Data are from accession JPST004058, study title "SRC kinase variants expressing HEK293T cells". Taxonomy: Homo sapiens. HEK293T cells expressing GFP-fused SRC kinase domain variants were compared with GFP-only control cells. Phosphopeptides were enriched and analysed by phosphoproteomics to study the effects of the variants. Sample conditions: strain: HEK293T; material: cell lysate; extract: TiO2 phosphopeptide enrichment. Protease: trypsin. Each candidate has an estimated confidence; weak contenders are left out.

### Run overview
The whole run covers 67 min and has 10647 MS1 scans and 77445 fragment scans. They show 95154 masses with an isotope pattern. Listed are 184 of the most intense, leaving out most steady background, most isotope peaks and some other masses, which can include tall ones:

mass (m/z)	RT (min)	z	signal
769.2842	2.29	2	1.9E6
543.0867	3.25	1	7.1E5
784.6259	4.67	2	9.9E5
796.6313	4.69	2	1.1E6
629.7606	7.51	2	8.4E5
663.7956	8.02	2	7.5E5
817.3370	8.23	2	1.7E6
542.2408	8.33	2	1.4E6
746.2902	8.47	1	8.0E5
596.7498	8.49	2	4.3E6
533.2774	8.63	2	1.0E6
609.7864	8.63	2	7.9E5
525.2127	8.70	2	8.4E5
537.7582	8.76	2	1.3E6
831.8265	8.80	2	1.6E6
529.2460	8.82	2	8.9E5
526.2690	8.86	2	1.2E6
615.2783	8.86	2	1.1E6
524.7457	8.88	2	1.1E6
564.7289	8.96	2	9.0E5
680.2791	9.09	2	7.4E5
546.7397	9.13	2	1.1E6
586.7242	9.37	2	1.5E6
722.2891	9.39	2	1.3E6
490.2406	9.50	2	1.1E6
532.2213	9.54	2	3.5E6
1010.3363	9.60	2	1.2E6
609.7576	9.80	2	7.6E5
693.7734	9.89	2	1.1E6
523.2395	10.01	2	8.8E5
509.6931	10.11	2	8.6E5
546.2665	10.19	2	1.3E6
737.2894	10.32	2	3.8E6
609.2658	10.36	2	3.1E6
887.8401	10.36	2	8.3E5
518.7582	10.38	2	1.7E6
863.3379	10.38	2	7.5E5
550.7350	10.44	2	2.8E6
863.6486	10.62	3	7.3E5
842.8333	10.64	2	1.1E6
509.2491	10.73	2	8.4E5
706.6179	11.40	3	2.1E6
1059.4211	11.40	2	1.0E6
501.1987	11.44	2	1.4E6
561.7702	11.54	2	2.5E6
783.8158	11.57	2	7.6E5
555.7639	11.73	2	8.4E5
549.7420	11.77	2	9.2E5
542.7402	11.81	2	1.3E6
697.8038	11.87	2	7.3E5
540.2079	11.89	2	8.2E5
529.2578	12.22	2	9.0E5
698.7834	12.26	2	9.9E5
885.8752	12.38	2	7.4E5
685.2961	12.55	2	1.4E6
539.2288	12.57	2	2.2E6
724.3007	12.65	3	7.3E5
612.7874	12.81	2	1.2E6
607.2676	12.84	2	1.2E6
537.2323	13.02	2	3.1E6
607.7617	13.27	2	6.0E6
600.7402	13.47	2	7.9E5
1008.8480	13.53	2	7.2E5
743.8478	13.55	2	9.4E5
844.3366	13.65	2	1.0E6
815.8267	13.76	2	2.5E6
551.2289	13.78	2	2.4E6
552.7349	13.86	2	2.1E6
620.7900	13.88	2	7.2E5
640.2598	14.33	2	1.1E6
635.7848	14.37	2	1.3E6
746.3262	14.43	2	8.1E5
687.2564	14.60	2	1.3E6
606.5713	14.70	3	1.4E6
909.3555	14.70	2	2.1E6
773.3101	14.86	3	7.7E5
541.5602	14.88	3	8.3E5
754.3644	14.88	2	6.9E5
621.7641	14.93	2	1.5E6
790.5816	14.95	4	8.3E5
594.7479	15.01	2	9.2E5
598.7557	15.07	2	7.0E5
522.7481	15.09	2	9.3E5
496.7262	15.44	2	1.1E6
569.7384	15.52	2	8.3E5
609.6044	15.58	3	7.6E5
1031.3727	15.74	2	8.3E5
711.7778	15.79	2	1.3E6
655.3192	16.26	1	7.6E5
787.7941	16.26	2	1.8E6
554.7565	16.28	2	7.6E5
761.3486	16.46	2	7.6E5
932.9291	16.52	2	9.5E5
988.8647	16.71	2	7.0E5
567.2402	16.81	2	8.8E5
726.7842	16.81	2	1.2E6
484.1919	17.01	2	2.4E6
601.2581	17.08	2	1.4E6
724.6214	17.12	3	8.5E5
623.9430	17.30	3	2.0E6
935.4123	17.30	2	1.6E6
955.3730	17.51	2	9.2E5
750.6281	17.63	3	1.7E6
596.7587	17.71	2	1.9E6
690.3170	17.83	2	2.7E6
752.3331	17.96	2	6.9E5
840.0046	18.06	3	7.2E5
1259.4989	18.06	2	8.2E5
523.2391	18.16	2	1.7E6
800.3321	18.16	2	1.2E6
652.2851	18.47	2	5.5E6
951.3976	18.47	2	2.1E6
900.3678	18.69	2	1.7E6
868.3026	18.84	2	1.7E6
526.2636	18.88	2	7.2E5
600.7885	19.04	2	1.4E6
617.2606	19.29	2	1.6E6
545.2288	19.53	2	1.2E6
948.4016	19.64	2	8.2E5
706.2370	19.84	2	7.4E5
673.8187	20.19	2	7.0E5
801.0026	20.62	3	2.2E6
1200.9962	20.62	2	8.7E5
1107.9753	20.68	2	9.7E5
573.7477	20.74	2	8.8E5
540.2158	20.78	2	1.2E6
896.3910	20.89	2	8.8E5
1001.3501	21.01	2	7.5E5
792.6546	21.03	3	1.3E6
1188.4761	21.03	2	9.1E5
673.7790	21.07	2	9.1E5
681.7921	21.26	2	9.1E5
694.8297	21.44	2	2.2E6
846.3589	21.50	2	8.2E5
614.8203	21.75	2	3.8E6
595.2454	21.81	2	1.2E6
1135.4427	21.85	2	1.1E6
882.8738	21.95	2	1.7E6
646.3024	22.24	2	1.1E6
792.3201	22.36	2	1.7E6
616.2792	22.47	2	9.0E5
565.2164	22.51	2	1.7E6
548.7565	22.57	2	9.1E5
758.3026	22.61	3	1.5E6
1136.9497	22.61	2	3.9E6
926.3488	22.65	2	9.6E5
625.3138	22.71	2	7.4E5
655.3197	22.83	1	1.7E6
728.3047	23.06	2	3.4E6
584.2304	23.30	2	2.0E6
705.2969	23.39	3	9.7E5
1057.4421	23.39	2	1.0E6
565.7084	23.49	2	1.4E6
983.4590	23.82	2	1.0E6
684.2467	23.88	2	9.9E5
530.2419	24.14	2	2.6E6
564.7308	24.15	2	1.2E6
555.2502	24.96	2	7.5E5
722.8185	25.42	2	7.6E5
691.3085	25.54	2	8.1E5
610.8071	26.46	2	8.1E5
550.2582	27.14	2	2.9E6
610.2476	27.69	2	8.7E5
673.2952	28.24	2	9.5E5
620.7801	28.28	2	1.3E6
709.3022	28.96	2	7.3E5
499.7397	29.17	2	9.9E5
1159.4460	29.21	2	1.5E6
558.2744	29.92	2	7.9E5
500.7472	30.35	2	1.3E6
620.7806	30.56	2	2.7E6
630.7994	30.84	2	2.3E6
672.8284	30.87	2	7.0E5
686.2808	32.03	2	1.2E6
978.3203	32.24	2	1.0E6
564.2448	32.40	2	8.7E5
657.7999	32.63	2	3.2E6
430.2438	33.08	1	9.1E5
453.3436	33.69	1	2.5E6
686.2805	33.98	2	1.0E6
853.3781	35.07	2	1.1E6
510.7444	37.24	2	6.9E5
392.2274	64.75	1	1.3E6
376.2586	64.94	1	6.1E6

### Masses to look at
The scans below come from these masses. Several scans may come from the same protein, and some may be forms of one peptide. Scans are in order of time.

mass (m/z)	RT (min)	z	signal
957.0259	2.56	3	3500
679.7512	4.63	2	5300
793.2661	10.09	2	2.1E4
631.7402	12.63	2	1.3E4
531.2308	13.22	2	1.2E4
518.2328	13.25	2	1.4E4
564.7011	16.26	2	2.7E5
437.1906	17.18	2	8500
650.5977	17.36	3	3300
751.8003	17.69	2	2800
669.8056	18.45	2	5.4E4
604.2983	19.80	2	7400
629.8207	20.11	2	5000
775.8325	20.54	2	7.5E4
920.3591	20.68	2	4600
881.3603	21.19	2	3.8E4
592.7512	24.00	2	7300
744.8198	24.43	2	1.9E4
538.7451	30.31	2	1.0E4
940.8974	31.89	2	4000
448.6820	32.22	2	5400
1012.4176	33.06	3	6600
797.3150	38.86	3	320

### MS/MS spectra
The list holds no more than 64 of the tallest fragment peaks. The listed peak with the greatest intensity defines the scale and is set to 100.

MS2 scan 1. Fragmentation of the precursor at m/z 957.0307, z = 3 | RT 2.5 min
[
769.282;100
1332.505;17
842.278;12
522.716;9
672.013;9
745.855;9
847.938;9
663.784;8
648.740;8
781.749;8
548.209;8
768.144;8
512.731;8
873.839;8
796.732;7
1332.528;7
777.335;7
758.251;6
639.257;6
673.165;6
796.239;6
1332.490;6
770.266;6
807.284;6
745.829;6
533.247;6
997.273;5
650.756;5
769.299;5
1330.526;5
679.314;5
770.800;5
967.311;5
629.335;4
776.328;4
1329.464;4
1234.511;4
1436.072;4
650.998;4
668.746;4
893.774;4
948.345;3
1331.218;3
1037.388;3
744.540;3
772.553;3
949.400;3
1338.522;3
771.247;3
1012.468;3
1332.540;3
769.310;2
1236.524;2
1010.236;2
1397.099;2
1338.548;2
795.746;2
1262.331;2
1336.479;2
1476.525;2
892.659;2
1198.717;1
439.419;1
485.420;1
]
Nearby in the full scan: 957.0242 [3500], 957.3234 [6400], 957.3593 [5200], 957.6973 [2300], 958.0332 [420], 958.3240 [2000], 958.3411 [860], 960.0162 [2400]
Marked peaks: nothing assigned
Likeliest peptide: not identified

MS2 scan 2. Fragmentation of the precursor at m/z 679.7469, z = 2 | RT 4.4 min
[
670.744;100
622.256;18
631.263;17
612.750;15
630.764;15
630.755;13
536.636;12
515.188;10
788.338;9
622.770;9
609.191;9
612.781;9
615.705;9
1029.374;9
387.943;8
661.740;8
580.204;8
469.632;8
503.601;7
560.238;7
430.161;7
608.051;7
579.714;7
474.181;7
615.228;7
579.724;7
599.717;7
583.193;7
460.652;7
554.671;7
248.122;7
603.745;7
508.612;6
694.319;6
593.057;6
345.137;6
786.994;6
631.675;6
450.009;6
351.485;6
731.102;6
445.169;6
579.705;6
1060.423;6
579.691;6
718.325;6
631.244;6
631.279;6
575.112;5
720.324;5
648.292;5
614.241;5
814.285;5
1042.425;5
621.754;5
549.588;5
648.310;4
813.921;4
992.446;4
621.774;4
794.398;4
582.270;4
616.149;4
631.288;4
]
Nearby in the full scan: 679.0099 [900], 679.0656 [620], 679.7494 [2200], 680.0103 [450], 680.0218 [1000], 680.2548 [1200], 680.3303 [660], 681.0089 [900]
Marked peaks: y5 (718.325) | y8 (1029.374) | y8(2+) (515.188) | y9(2+) (579.705) | y10(2+) (615.228) | b5 (474.181) | y9-H3PO4 (1060.423) | b7-H3PO4 (614.241) | p-H3PO4(2+) (630.764) | p-H2O(2+) (670.744) | internal-AEGS (345.137) | y9(2+) M+1 (580.204) | p-H3PO4(2+) M+1 (631.263)
Likeliest peptide: EAEGSS(+79.97)AEY(+79.97)KK, 65% or EAEGS(+79.97)SAEY(+79.97)KK, 20%
Protein: Nuclear autoantigenic sperm protein (NASP, P49321)

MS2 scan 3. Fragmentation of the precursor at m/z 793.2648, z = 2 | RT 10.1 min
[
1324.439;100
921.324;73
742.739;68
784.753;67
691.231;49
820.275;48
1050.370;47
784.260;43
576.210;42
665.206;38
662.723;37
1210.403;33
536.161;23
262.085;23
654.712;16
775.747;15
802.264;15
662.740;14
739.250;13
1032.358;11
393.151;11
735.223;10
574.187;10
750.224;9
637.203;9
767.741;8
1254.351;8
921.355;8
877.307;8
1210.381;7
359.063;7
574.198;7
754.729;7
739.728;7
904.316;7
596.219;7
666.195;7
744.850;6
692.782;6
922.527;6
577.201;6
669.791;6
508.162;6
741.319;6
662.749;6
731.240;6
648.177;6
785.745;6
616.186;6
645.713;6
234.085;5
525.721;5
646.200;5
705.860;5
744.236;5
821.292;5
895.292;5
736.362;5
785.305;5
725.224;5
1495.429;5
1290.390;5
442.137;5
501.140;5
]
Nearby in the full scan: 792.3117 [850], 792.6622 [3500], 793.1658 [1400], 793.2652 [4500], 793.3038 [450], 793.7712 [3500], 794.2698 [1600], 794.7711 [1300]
Marked peaks: y4 (576.210) | y5 (691.231) | y6 (820.275) | y7 (921.324) | y8 (1050.370) | y9 (1210.403) | y10 (1324.439) | y10(2+) (662.723) | y11(2+) (742.739) | b2 (262.085) | b4 (536.161) | b5 (665.206) | b7 (895.292) | y6-H2O (802.264) | y8-H2O (1032.358) | b5-NH3 (648.177) | a4 (508.162) | a5 (637.203) | p-H2O(2+) (784.260) | p-NH3(2+) (784.753) | internal-DY(+79.97) (359.063)
Likeliest peptide: TC(+57.02)NC(+57.02)ETEDY(+79.97)GEK, 99%
Protein: Heterogeneous nuclear ribonucleoprotein U (HNRNPU, Q00839)

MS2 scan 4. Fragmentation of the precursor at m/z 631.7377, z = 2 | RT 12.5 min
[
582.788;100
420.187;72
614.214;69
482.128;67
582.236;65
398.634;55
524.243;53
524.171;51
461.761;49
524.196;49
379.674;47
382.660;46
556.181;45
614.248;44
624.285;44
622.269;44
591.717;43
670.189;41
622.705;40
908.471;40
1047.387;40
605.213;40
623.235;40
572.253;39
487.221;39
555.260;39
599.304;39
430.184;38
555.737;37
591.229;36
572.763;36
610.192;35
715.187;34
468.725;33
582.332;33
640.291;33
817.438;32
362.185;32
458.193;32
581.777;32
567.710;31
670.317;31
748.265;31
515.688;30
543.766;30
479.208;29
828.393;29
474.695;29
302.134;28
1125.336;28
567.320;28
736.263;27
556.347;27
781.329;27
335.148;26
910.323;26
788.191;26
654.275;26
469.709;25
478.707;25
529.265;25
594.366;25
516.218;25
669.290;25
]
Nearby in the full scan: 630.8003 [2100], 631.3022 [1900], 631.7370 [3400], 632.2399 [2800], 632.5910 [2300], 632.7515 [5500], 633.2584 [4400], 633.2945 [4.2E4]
Marked peaks: y3 (482.128) | y4 (610.192) | y6 (910.323) | y7 (1047.387) | y7(2+) (524.196) | b4 (516.218) | b6 (781.329) | b3-H2O (335.148) | b6-NH3(2+) (382.660)
Likeliest peptide: SQHYHQGY(+79.97)Y, 25% or SQHYHQGYY(+79.97), 25% or other, 50%
Protein: Heterogeneous nuclear ribonucleoprotein U (HNRNPU, Q00839), if the peptide is right

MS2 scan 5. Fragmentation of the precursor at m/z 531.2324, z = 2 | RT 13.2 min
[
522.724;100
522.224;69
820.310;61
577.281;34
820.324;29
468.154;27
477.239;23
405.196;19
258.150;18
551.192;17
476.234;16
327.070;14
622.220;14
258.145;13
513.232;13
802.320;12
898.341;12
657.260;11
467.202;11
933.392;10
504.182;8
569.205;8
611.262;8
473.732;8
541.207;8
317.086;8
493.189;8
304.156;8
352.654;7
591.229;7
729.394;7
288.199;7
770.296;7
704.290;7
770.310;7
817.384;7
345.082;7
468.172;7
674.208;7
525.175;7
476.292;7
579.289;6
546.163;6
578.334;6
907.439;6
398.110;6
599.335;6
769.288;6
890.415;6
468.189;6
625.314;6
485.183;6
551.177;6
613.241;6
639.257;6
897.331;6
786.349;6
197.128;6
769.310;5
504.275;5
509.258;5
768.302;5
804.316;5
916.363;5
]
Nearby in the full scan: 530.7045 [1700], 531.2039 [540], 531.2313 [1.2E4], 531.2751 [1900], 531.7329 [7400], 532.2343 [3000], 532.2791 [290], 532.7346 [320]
Marked peaks: y3 (405.196) | y4 (476.234) | y5 (577.281) | y6 (820.310) | y7 (933.392) | y7(2+) (467.202) | b3 (485.183) | b5 (657.260) | y2-H2O (258.145) | y7-NH3 (916.363) | b3-NH3 (468.154) | b4-NH3 (569.205) | b5-H2O (639.257) | b6-H2O (768.302) | b6-NH3 (769.288) | b7-H2O (897.331) | p-H2O(2+) (522.224) | internal-Y(+79.97)T-CO (317.086) | internal-Y(+79.97)T-H2O (327.070) | internal-Y(+79.97)T (345.082)
Likeliest peptide: QIY(+79.97)TAEEK, 99%
Protein: Structural maintenance of chromosomes protein 5 (SMC5, Q8IY18)

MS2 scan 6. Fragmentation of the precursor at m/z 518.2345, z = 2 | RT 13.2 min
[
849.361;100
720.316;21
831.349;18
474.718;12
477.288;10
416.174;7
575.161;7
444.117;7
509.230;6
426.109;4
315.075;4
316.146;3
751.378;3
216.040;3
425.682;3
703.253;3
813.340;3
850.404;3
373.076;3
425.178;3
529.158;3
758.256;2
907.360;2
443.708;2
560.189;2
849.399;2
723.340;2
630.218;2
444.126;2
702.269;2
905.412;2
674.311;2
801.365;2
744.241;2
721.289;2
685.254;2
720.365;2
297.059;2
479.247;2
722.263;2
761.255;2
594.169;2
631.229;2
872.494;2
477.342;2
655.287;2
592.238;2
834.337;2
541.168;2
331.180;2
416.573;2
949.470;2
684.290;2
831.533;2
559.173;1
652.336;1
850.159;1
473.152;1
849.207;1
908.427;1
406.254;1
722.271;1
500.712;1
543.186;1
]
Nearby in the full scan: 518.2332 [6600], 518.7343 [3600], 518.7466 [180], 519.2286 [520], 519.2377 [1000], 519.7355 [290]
Marked peaks: y3 (406.254) | y4 (477.288) | y5 (720.316) | y6 (849.361) | y6(2+) (425.178) | y7(2+) (474.718) | b3 (316.146) | b4 (559.173) | b5 (630.218) | b6 (761.255) | y6-H2O (831.349) | y6-H2O(2+) (416.174) | b4-H2O (541.168) | p-H2O(2+) (509.230) | internal-Y(+79.97)A (315.075) | internal-AMK (331.180) | internal-EY(+79.97)A-H2O (426.109) | internal-EY(+79.97)A (444.117) | internal-VEY(+79.97)A (543.186) | internal-EY(+79.97)AM (575.161) | imm(Y(ph)) (216.040)
Likeliest peptide: SVEY(+79.97)AMKK, 99%
Protein: DNA ligase 3 (LIG3, P49916)

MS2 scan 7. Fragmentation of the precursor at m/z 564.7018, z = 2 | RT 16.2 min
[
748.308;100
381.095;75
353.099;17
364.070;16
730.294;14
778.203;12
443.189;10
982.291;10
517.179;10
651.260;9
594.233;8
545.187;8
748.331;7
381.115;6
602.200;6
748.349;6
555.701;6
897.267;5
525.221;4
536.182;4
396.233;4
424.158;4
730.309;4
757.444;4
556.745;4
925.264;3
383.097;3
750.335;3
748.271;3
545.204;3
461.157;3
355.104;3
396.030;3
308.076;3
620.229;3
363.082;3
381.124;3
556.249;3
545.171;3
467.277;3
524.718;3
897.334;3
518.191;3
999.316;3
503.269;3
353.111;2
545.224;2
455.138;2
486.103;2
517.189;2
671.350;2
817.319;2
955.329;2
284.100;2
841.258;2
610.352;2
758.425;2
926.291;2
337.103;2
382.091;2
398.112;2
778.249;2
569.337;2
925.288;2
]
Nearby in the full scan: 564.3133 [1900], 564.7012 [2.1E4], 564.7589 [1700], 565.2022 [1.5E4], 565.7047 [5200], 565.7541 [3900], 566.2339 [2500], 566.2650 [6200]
Marked peaks: y4 (594.233) | y5 (651.260) | y6 (748.308) | y7(2+) (443.189) | b2 (381.095) | b5 (778.203) | b6 (925.264) | b7 (982.291) | b2-H2O (363.082) | a2 (353.099) | p-H2O(2+) (555.701) | internal-PGY(+79.97) (398.112) | internal-PGY(+79.97)FG (602.200)
Likeliest peptide: Y(+79.97)HPGY(+79.97)FGK, 99%
Protein: Large ribosomal subunit protein uL15 (RPL27A, P46776)

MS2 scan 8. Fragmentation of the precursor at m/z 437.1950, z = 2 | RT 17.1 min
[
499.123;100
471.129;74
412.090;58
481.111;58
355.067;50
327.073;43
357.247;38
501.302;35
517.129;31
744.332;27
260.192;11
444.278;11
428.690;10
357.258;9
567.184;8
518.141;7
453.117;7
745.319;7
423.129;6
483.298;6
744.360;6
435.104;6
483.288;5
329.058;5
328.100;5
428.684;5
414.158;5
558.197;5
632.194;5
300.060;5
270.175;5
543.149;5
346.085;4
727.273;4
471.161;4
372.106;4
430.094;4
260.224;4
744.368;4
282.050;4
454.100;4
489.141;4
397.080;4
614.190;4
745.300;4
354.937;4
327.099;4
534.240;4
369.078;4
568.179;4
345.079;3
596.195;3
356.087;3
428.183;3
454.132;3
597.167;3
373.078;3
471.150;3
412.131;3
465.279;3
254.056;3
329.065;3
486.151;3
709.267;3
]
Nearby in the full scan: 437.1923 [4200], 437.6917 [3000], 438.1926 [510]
Marked peaks: y2 (260.192) | y3 (357.247) | y4 (444.278) | y5 (501.302) | y6 (744.332) | b2 (373.078) | b3 (430.094) | b4 (517.129) | b5 (614.190) | b6 (727.273) | y5-H2O (483.288) | b2-H2O (355.067) | b3-H2O (412.090) | b4-H2O (499.123) | b6-H2O (709.267) | a2 (345.079) | p-H2O(2+) (428.183) | p-NH3(2+) (428.684)
Likeliest peptide: EY(+79.97)GSPLK, 90%
Protein: Cyclin-dependent kinase 11A (CDK11A, Q9UQ88) (or a close relative)

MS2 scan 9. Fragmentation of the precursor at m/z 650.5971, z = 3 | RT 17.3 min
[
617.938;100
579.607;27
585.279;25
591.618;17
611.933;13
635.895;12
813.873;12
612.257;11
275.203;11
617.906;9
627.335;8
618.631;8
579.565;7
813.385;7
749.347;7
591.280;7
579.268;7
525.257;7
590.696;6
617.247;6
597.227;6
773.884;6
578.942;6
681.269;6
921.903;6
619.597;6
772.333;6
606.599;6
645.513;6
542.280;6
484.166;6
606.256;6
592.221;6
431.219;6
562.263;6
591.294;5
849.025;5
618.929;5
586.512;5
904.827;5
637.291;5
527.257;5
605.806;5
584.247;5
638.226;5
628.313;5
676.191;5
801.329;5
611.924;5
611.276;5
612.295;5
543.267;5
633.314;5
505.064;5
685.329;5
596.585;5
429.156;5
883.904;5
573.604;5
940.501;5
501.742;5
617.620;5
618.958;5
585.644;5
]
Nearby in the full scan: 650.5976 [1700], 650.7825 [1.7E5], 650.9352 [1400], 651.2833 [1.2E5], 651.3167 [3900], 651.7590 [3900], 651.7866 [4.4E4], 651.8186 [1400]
Marked peaks: y2 (275.203) | y13(2+) (749.347) | y14(2+) (813.385) | b4-H3PO4 (484.166) | p-H3PO4(3+) (617.938)
Likeliest peptide: (+42.01)-S(+79.97)DQEAKPS(+79.97)TEDLGDKK, 45% or (+42.01)-SDQEAKPS(+79.97)T(+79.97)EDLGDKK, 20% or (+42.01)-S(+79.97)DQEAKPST(+79.97)EDLGDKK, 20%
Protein: Small ubiquitin-related modifier 1 (SUMO1, P63165)

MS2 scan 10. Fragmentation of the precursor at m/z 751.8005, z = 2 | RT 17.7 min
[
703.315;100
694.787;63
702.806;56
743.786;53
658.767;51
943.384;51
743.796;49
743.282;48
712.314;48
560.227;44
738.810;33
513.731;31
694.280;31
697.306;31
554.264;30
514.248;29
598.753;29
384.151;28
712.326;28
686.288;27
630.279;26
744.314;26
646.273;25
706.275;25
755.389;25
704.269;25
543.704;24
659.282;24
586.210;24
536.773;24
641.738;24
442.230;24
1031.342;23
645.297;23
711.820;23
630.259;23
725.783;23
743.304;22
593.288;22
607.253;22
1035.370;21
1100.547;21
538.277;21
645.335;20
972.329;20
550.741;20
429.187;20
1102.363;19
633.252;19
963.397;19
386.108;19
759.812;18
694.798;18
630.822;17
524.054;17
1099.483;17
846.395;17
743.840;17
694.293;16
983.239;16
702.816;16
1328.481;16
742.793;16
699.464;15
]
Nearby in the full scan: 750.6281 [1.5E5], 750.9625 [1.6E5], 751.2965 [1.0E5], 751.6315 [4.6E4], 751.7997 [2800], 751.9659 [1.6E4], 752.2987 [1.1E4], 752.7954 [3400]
Marked peaks: y7 (943.384) | y8 (1099.483) | y9(2+) (630.259) | y10(2+) (658.767) | y11(2+) (694.280) | b5 (560.227) | b8 (1031.342) | b9 (1102.363) | b11 (1328.481) | b4-H2O (386.108) | p-H3PO4(2+) (702.806) | p-H2O(2+) (742.793) | p-NH3(2+) (743.282) | p-NH3(2+) M+1 (743.786)
Likeliest peptide: DAGC(+57.02)RPY(+79.97)MAPER, 99%
Protein: Dual specificity mitogen-activated protein kinase kinase 4 (MAP2K4, P45985)

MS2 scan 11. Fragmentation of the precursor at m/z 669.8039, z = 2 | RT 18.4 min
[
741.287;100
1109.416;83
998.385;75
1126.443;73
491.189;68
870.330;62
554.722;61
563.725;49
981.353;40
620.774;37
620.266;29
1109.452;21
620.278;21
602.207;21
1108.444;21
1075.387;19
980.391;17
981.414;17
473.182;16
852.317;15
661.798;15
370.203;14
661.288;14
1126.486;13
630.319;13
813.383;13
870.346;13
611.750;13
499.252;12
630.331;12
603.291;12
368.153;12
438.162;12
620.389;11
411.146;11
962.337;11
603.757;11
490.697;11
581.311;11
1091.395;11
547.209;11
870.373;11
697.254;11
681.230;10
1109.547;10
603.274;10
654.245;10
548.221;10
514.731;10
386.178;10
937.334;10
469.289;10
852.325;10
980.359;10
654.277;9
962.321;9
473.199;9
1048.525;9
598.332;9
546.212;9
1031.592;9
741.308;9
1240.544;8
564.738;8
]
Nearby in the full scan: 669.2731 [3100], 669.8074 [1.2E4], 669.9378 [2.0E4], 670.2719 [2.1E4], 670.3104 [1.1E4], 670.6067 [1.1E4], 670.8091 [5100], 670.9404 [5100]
Marked peaks: y3 (491.189) | y4 (654.245) | y5 (741.287) | y6 (870.330) | y7 (998.385) | y8 (1126.443) | y8(2+) (563.725) | y9(2+) (620.266) | y3-H2O (473.182) | y6-H2O (852.317) | y7-NH3 (981.353) | y8-NH3 (1109.416) | y8-H2O(2+) (554.722) | y9-NH3(2+) (611.750) | p-NH3(2+) (661.288) | internal-QQES (473.199) | internal-IQQE (499.252) | y9(2+) M+1 (620.774)
Likeliest peptide: VIQQESYTY(+79.97)K, 95%
Protein: Eukaryotic translation initiation factor 3 subunit E (EIF3E, P60228)

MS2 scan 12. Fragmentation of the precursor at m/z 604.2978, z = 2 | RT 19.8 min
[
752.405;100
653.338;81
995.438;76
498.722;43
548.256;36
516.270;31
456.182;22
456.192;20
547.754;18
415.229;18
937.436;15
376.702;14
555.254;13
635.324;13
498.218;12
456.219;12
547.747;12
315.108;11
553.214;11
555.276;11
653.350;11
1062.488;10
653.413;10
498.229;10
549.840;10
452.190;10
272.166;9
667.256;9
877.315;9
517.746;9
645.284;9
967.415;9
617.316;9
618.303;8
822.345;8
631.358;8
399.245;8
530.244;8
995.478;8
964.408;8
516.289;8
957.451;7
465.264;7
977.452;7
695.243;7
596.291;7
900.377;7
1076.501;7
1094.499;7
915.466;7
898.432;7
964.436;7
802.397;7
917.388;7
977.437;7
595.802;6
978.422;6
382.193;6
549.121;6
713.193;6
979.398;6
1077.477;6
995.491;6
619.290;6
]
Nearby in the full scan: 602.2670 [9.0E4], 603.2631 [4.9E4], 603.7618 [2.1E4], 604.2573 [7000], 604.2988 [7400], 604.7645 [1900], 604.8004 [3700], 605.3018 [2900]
Marked peaks: y4 (415.229) | y5 (516.270) | y6 (653.338) | y7 (752.405) | y7(2+) (376.702) | y8 (995.438) | y8(2+) (498.218) | y9 (1094.499) | y9(2+) (547.754) | b3 (456.192) | b4 (555.254) | b8 (964.436) | y6-H2O (635.324) | y8-H2O (977.437) | y8-NH3 (978.422) | y9-H2O (1076.501) | y9-NH3 (1077.477)
Likeliest peptide: LVY(+79.97)VHTNGPK, 99%
Protein: ATP-dependent RNA helicase DHX30 (DHX30, Q7L2E3)

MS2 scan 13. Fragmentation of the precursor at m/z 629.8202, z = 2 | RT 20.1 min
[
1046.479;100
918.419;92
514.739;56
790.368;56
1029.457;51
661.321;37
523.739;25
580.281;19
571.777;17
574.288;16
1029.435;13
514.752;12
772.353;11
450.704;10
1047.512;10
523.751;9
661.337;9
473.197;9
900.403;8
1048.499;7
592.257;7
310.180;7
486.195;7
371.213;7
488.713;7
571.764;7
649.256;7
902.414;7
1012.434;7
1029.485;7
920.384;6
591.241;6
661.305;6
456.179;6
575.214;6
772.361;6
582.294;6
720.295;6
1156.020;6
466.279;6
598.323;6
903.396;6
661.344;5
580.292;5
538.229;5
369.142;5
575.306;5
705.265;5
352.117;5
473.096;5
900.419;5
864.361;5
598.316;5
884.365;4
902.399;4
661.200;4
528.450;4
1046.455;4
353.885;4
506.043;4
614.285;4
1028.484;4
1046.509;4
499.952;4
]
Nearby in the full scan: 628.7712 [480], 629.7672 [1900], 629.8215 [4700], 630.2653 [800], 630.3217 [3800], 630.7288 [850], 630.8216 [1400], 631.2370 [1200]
Compared with scan 11, the neutral mass is about 79.97 Da lighter. Shifted by that mass: scan 11's y4 to 574.288, y5 to 661.321, y6 to 790.368, y7 to 918.419, y8 to 1046.479.
Marked peaks: y2 (310.180) | y4 (574.288) | y5 (661.321) | y6 (790.368) | y7 (918.419) | y8 (1046.479) | y8(2+) (523.739) | y9(2+) (580.281) | b5 (598.323) | y6-H2O (772.353) | y7-H2O (900.403) | y7-H2O(2+) (450.704) | y8-H2O (1028.484) | y8-NH3 (1029.457) | y8-H2O(2+) (514.739) | y9-NH3(2+) (571.777) | internal-QQES (473.197)
Likeliest peptide: VIQQESYTYK, 99%
Protein: Eukaryotic translation initiation factor 3 subunit E (EIF3E, P60228)

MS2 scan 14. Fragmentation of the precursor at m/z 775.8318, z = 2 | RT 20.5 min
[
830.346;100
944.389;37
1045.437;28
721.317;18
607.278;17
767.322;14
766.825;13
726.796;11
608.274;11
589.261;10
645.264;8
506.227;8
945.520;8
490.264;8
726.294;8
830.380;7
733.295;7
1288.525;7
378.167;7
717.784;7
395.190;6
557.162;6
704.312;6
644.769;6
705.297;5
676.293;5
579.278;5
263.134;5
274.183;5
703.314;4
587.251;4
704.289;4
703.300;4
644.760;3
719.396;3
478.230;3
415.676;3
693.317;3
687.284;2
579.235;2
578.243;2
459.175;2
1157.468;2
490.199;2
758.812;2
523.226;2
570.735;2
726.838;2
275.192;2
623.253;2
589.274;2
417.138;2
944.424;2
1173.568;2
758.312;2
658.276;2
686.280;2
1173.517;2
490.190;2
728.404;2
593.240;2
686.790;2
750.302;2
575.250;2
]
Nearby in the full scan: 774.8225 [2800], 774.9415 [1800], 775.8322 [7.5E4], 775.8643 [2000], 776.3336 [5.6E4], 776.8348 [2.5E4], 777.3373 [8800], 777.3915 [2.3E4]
Marked peaks: y2 (274.183) | y4 (490.264) | y5 (733.295) | y6 (830.346) | y6(2+) (415.676) | y7 (944.389) | y8 (1045.437) | y8(2+) (523.226) | y9(2+) (587.251) | y10 (1288.525) | y10(2+) (644.760) | y11(2+) (726.294) | b3 (378.167) | b4 (506.227) | b5 (607.278) | b6 (721.317) | y9-H2O(2+) (578.243) | y11-NH3(2+) (717.784) | b5-H2O (589.261) | b6-H2O (703.300) | b6-NH3 (704.289) | a4 (478.230) | a5 (579.278) | a6 (693.317) | p-H3PO4(2+) (726.838) | p-H2O(2+) (766.825) | p-NH3(2+) (767.322) | internal-PY(+79.97)TD (557.162) | y11(2+) M+1 (726.796)
Likeliest peptide: VYDQTNPY(+79.97)TDVR, 99%
Protein: Ubiquitin carboxyl-terminal hydrolase 24 (USP24, Q9UPU5)

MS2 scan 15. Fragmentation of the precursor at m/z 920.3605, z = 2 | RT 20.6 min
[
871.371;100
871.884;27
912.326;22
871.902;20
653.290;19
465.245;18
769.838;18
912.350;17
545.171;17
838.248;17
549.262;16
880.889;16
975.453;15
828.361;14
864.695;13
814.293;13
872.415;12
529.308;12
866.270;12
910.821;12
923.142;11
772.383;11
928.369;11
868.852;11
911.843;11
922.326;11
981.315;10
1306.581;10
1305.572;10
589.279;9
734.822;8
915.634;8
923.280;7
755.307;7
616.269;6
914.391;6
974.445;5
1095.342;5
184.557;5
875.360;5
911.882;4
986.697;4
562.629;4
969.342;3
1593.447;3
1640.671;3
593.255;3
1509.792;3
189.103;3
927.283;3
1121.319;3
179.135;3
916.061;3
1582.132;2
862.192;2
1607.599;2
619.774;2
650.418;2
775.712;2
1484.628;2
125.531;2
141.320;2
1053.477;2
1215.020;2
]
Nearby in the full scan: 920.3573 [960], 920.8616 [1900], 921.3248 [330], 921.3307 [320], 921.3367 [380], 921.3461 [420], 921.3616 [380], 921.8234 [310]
Marked peaks: y4 (529.308) | y8 (974.445) | b7 (866.270) | b9 (1095.342) | y11-H3PO4 (1305.572) | y11-H3PO4(2+) (653.290) | y12-H3PO4(2+) (734.822) | p-H3PO4(2+) (871.371) | p-NH3(2+) (911.843) | p-NH3(2+) M+1 (912.350) | y11-H3PO4 M+1 (1306.581)
Likeliest peptide: DSAYFS(+79.97)DNDSEPEKR, 90%
Protein: Serine/threonine-protein kinase LMTK2 (LMTK2, Q8IWU2)

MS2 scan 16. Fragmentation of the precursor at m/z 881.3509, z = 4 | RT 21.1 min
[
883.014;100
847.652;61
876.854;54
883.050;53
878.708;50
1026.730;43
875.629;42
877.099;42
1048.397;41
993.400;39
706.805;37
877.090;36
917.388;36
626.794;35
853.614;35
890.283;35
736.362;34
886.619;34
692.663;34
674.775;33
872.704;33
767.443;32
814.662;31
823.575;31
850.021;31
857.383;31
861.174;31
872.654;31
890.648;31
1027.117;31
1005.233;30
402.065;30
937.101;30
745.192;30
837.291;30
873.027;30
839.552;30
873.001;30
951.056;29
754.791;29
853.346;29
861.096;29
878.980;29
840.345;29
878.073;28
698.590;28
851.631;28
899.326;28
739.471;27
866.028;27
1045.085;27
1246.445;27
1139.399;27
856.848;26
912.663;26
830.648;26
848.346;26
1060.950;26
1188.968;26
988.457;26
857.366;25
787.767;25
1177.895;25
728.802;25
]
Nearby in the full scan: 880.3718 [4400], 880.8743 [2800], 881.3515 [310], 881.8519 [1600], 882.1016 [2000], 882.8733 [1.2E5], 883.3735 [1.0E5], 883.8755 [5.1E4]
Marked peaks: y26(3+) (1026.730) | b27(3+) (1045.085) | p-H3PO4(4+) (856.848) | p-H2O(4+) (876.854) | p-NH3(4+) (877.090) | p-H2O(4+) M+1 (877.099)
Likeliest peptide: EGEETEGSEEDDKENDKTEEM(+15.99)PNDS(+79.97)VLENK, 25% or EGEETEGS(+79.97)EEDDKENDKTEEM(+15.99)PNDSVLENK, 15% or EGEET(+79.97)EGSEEDDKENDKTEEM(+15.99)PNDSVLENK, 10% or other, 50%
Protein: Nuclear autoantigenic sperm protein (NASP, P49321), if the peptide is right

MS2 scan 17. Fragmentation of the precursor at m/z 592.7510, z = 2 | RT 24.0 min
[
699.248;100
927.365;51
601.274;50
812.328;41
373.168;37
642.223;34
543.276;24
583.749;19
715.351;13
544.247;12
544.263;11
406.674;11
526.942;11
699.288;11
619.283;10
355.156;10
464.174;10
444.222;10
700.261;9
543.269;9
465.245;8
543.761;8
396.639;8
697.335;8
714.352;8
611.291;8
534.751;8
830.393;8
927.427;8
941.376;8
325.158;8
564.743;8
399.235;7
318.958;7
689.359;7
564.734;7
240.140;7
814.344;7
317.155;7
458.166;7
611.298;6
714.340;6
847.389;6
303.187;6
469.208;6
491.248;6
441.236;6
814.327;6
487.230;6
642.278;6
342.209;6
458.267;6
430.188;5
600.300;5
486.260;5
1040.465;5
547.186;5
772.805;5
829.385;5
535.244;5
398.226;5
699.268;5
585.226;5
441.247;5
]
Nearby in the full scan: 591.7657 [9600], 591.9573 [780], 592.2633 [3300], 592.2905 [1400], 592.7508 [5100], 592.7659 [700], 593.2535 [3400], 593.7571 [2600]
Marked peaks: y6 (642.223) | y7 (699.248) | y8 (812.328) | y8(2+) (406.674) | y9 (927.365) | y9(2+) (464.174) | b4 (373.168) | b5 (486.260) | b6 (543.276) | b7 (600.300) | y5-H3PO4 (487.230) | y6-H3PO4 (544.247) | y7-H3PO4 (601.274) | y8-H3PO4 (714.352) | y9-H3PO4 (829.385) | b4-H2O (355.156) | p-H3PO4(2+) (543.761) | p-H2O(2+) (583.749) | p-H3PO4(2+) M+1 (544.263)
Likeliest peptide: GSLDLGGDS(+79.97)AGR, 80% or other, 20%
Protein: Heterogeneous nuclear ribonucleoprotein U (HNRNPU, Q00839), if the peptide is right

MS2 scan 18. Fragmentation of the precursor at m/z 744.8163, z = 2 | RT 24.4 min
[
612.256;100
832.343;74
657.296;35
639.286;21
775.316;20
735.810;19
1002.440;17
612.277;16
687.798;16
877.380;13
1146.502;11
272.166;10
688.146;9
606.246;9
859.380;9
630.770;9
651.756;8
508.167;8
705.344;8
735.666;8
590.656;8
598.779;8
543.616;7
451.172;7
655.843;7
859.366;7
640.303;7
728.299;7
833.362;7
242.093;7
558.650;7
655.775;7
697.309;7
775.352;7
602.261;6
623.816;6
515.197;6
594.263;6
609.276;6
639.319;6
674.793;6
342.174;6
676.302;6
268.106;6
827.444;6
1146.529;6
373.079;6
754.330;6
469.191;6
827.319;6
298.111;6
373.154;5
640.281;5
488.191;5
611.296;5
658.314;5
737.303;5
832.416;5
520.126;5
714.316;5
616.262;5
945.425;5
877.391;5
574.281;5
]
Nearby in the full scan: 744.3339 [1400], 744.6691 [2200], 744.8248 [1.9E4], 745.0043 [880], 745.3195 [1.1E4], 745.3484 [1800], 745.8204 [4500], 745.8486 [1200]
Marked peaks: y3 (515.197) | y4 (612.256) | y5 (775.316) | y6 (832.343) | y7 (945.425) | y8 (1002.440) | y10 (1146.502) | y11(2+) (602.261) | y12(2+) (630.770) | y14(2+) (687.798) | b10 (657.296) | b11 (714.316) | b12 (877.380) | b5-H2O (268.106) | b10-H2O (639.286) | b12-H2O (859.366) | p-H2O(2+) (735.810)
Likeliest peptide: GGGGGGSGGIGYPY(+79.97)PR, 99%
Protein: Heterogeneous nuclear ribonucleoprotein U (HNRNPU, Q00839)

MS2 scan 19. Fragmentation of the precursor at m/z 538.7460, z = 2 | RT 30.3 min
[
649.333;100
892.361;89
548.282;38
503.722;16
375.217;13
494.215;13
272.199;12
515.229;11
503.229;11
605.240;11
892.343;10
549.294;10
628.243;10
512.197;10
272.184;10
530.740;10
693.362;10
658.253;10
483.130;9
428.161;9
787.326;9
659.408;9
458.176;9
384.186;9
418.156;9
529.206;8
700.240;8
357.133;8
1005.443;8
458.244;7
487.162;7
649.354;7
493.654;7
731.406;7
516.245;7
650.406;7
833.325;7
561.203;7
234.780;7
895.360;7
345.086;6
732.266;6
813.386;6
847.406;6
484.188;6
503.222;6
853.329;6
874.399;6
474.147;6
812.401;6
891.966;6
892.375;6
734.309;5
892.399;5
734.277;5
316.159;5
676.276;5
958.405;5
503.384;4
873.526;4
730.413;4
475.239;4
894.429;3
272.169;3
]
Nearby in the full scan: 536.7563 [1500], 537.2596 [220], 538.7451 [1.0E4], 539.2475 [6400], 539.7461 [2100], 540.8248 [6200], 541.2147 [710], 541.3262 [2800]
Marked peaks: y2 (272.169) | y4 (548.282) | y5 (649.333) | y6 (892.361) | y7 (1005.443) | y7(2+) (503.229) | b3 (428.161) | b4 (529.206) | b5 (676.276) | y3-NH3 (384.186) | y5-H2O(2+) (316.159) | y7-H2O(2+) (494.215) | b5-H2O (658.253) | internal-Y(+79.97)T (345.086) | internal-LY(+79.97)TF (605.240)
Likeliest peptide: ALY(+79.97)TFEPR, 99%
Protein: Osteoclast-stimulating factor 1 (OSTF1, Q92882)

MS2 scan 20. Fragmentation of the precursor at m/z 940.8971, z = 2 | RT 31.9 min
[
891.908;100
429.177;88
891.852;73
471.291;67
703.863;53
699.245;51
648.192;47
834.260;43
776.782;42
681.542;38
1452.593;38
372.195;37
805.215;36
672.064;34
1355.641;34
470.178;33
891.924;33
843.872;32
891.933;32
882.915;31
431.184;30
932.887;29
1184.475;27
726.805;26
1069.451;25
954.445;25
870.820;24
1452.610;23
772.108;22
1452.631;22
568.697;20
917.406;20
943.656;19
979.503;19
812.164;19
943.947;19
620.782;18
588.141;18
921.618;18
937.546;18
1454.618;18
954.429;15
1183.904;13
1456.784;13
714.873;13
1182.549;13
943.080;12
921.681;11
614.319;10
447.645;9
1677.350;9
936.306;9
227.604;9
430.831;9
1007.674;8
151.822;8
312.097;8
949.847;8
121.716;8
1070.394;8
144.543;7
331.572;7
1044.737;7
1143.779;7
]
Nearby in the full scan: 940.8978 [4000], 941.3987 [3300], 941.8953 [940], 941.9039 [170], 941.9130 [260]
Marked peaks: y4 (470.178) | y7 (699.245) | y12 (1184.475) | y15 (1452.610) | y15(2+) (726.805) | b4 (429.177) | b10 (954.429) | b11 (1069.451) | b12 (1182.549) | y4-H3PO4 (372.195) | p-H3PO4(2+) (891.908)
Likeliest peptide: PAMEPGNGSLDLGGDS(+79.97)AGR, 55% or other, 45%
Protein: Heterogeneous nuclear ribonucleoprotein U (HNRNPU, Q00839), if the peptide is right

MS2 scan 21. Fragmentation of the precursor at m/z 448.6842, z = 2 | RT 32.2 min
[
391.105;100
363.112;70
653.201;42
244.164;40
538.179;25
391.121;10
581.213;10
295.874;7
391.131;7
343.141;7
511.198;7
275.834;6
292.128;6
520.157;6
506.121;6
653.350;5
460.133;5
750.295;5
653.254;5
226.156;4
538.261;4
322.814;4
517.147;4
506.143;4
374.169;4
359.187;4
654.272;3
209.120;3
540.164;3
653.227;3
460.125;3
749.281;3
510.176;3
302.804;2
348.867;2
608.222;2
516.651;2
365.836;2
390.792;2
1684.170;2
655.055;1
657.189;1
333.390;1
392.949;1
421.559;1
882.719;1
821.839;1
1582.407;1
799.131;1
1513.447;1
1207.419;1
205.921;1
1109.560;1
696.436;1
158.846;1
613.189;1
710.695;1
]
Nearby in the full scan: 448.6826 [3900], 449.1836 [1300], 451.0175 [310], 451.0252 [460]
Marked peaks: nothing assigned
Likeliest peptide: unknown

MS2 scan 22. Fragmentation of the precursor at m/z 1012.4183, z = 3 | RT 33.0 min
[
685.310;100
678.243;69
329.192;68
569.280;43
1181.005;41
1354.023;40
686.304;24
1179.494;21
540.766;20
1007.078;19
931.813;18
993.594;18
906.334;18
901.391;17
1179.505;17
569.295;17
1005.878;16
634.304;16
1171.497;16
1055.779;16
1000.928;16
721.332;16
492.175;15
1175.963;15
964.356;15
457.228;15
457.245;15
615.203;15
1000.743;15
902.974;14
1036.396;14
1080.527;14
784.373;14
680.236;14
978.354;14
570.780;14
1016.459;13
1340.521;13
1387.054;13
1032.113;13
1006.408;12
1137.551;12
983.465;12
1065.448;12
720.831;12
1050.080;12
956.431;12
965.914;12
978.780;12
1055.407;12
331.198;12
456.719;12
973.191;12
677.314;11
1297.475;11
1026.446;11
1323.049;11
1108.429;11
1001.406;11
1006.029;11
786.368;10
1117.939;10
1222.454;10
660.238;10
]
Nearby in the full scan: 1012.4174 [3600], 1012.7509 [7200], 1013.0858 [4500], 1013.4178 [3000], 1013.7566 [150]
Marked peaks: y3 (329.192) | y5 (685.310) | y6 (784.373) | y7(2+) (456.719) | y8 (983.465) | y9 (1080.527) | y9(2+) (540.766) | y10 (1137.551) | y10(2+) (569.280) | y12(2+) (677.314) | y13(2+) (720.831) | y19(2+) (1000.928) | y20(2+) (1065.448) | y22(2+) (1179.505) | y25(2+) (1323.049) | b4 (492.175) | b6 (678.243) | b8 (906.334) | b6-H2O (660.238) | p-H2O(3+) (1006.408) | y13(2+) M+1 (721.332)
Likeliest peptide: TC(+57.02)ETGEPMEAESGDTSSEGPAQVY(+79.97)LPGR, 99%
Protein: Glutamate-rich WD repeat-containing protein 1 (GRWD1, Q9BQ67)

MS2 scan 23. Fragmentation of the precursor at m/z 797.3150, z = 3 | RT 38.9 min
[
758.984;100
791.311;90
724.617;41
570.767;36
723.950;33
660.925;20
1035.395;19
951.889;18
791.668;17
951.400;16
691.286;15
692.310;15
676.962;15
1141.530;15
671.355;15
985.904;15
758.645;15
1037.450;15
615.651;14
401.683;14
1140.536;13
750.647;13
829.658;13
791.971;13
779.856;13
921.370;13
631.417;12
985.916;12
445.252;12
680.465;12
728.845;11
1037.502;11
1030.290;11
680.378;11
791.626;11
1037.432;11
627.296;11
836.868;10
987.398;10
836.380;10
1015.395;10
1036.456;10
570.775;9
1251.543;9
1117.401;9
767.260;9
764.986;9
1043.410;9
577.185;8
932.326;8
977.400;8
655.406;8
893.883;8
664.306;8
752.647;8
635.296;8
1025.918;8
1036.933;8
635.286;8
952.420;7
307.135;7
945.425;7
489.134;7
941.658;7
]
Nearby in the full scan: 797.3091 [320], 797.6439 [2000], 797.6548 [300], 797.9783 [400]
Marked peaks: y5 (664.306) | y9 (1140.536) | y9(2+) (570.775) | y10(2+) (635.296) | y13(2+) (836.380) | y14(2+) (893.883) | y15(2+) (951.400) | b4 (489.134) | y10-H2O (1251.543) | y16-H2O(2+) (985.904) | y17-NH3(2+) (1036.933) | p-H2O(3+) (791.311) | p-NH3(3+) (791.626) | y17-NH3(2+) M+1 (1037.432) | y9 M+1 (1141.530)
Likeliest peptide: GY(+79.97)TSDDDTWEPEIHLEDC(+57.02)K, 60% or GYTS(+79.97)DDDTWEPEIHLEDC(+57.02)K, 25% or other, 15%
Protein: M-phase phosphoprotein 8 (MPHOSPH8, Q99549)

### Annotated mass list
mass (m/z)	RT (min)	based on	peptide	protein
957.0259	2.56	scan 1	unknown	-
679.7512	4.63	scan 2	EAEGSS(+79.97)AEY(+79.97)KK (site uncertain)	NASP
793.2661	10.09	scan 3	TC(+57.02)NC(+57.02)ETEDY(+79.97)GEK	HNRNPU
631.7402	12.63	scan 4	SQHYHQGY(+79.97)Y (only a guess)	HNRNPU, if the peptide is right
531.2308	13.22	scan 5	QIY(+79.97)TAEEK	SMC5
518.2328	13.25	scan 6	SVEY(+79.97)AMKK	LIG3
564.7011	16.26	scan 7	Y(+79.97)HPGY(+79.97)FGK	RPL27A
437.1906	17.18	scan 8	EY(+79.97)GSPLK	CDK11A (or a close relative)
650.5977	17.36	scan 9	(+42.01)-S(+79.97)DQEAKPS(+79.97)TEDLGDKK (site uncertain)	SUMO1
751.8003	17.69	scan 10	DAGC(+57.02)RPY(+79.97)MAPER	MAP2K4
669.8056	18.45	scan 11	VIQQESYTY(+79.97)K	EIF3E
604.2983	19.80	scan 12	LVY(+79.97)VHTNGPK	DHX30
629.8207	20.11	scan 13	VIQQESYTYK	EIF3E
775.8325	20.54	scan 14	VYDQTNPY(+79.97)TDVR	USP24
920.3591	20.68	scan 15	DSAYFS(+79.97)DNDSEPEKR	LMTK2
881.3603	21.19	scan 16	EGEETEGSEEDDKENDKTEEM(+15.99)PNDS(+79.97)VLENK (only a guess)	NASP, if the peptide is right
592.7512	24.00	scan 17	GSLDLGGDS(+79.97)AGR (uncertain)	HNRNPU, if the peptide is right
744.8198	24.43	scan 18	GGGGGGSGGIGYPY(+79.97)PR	HNRNPU
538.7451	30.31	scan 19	ALY(+79.97)TFEPR	OSTF1
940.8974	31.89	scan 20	PAMEPGNGSLDLGGDS(+79.97)AGR (uncertain)	HNRNPU, if the peptide is right
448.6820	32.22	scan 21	unknown	-
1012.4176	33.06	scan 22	TC(+57.02)ETGEPMEAESGDTSSEGPAQVY(+79.97)LPGR	GRWD1
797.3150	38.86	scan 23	GY(+79.97)TSDDDTWEPEIHLEDC(+57.02)K (site uncertain)	MPHOSPH8

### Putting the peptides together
- Scans 3 and 18: 2 peptides of Heterogeneous nuclear ribonucleoprotein U (HNRNPU, Q00839). These scans cover residues 388-399 and 740-755 of its 825 residues. Scans 4, 17 and 20 may belong here too.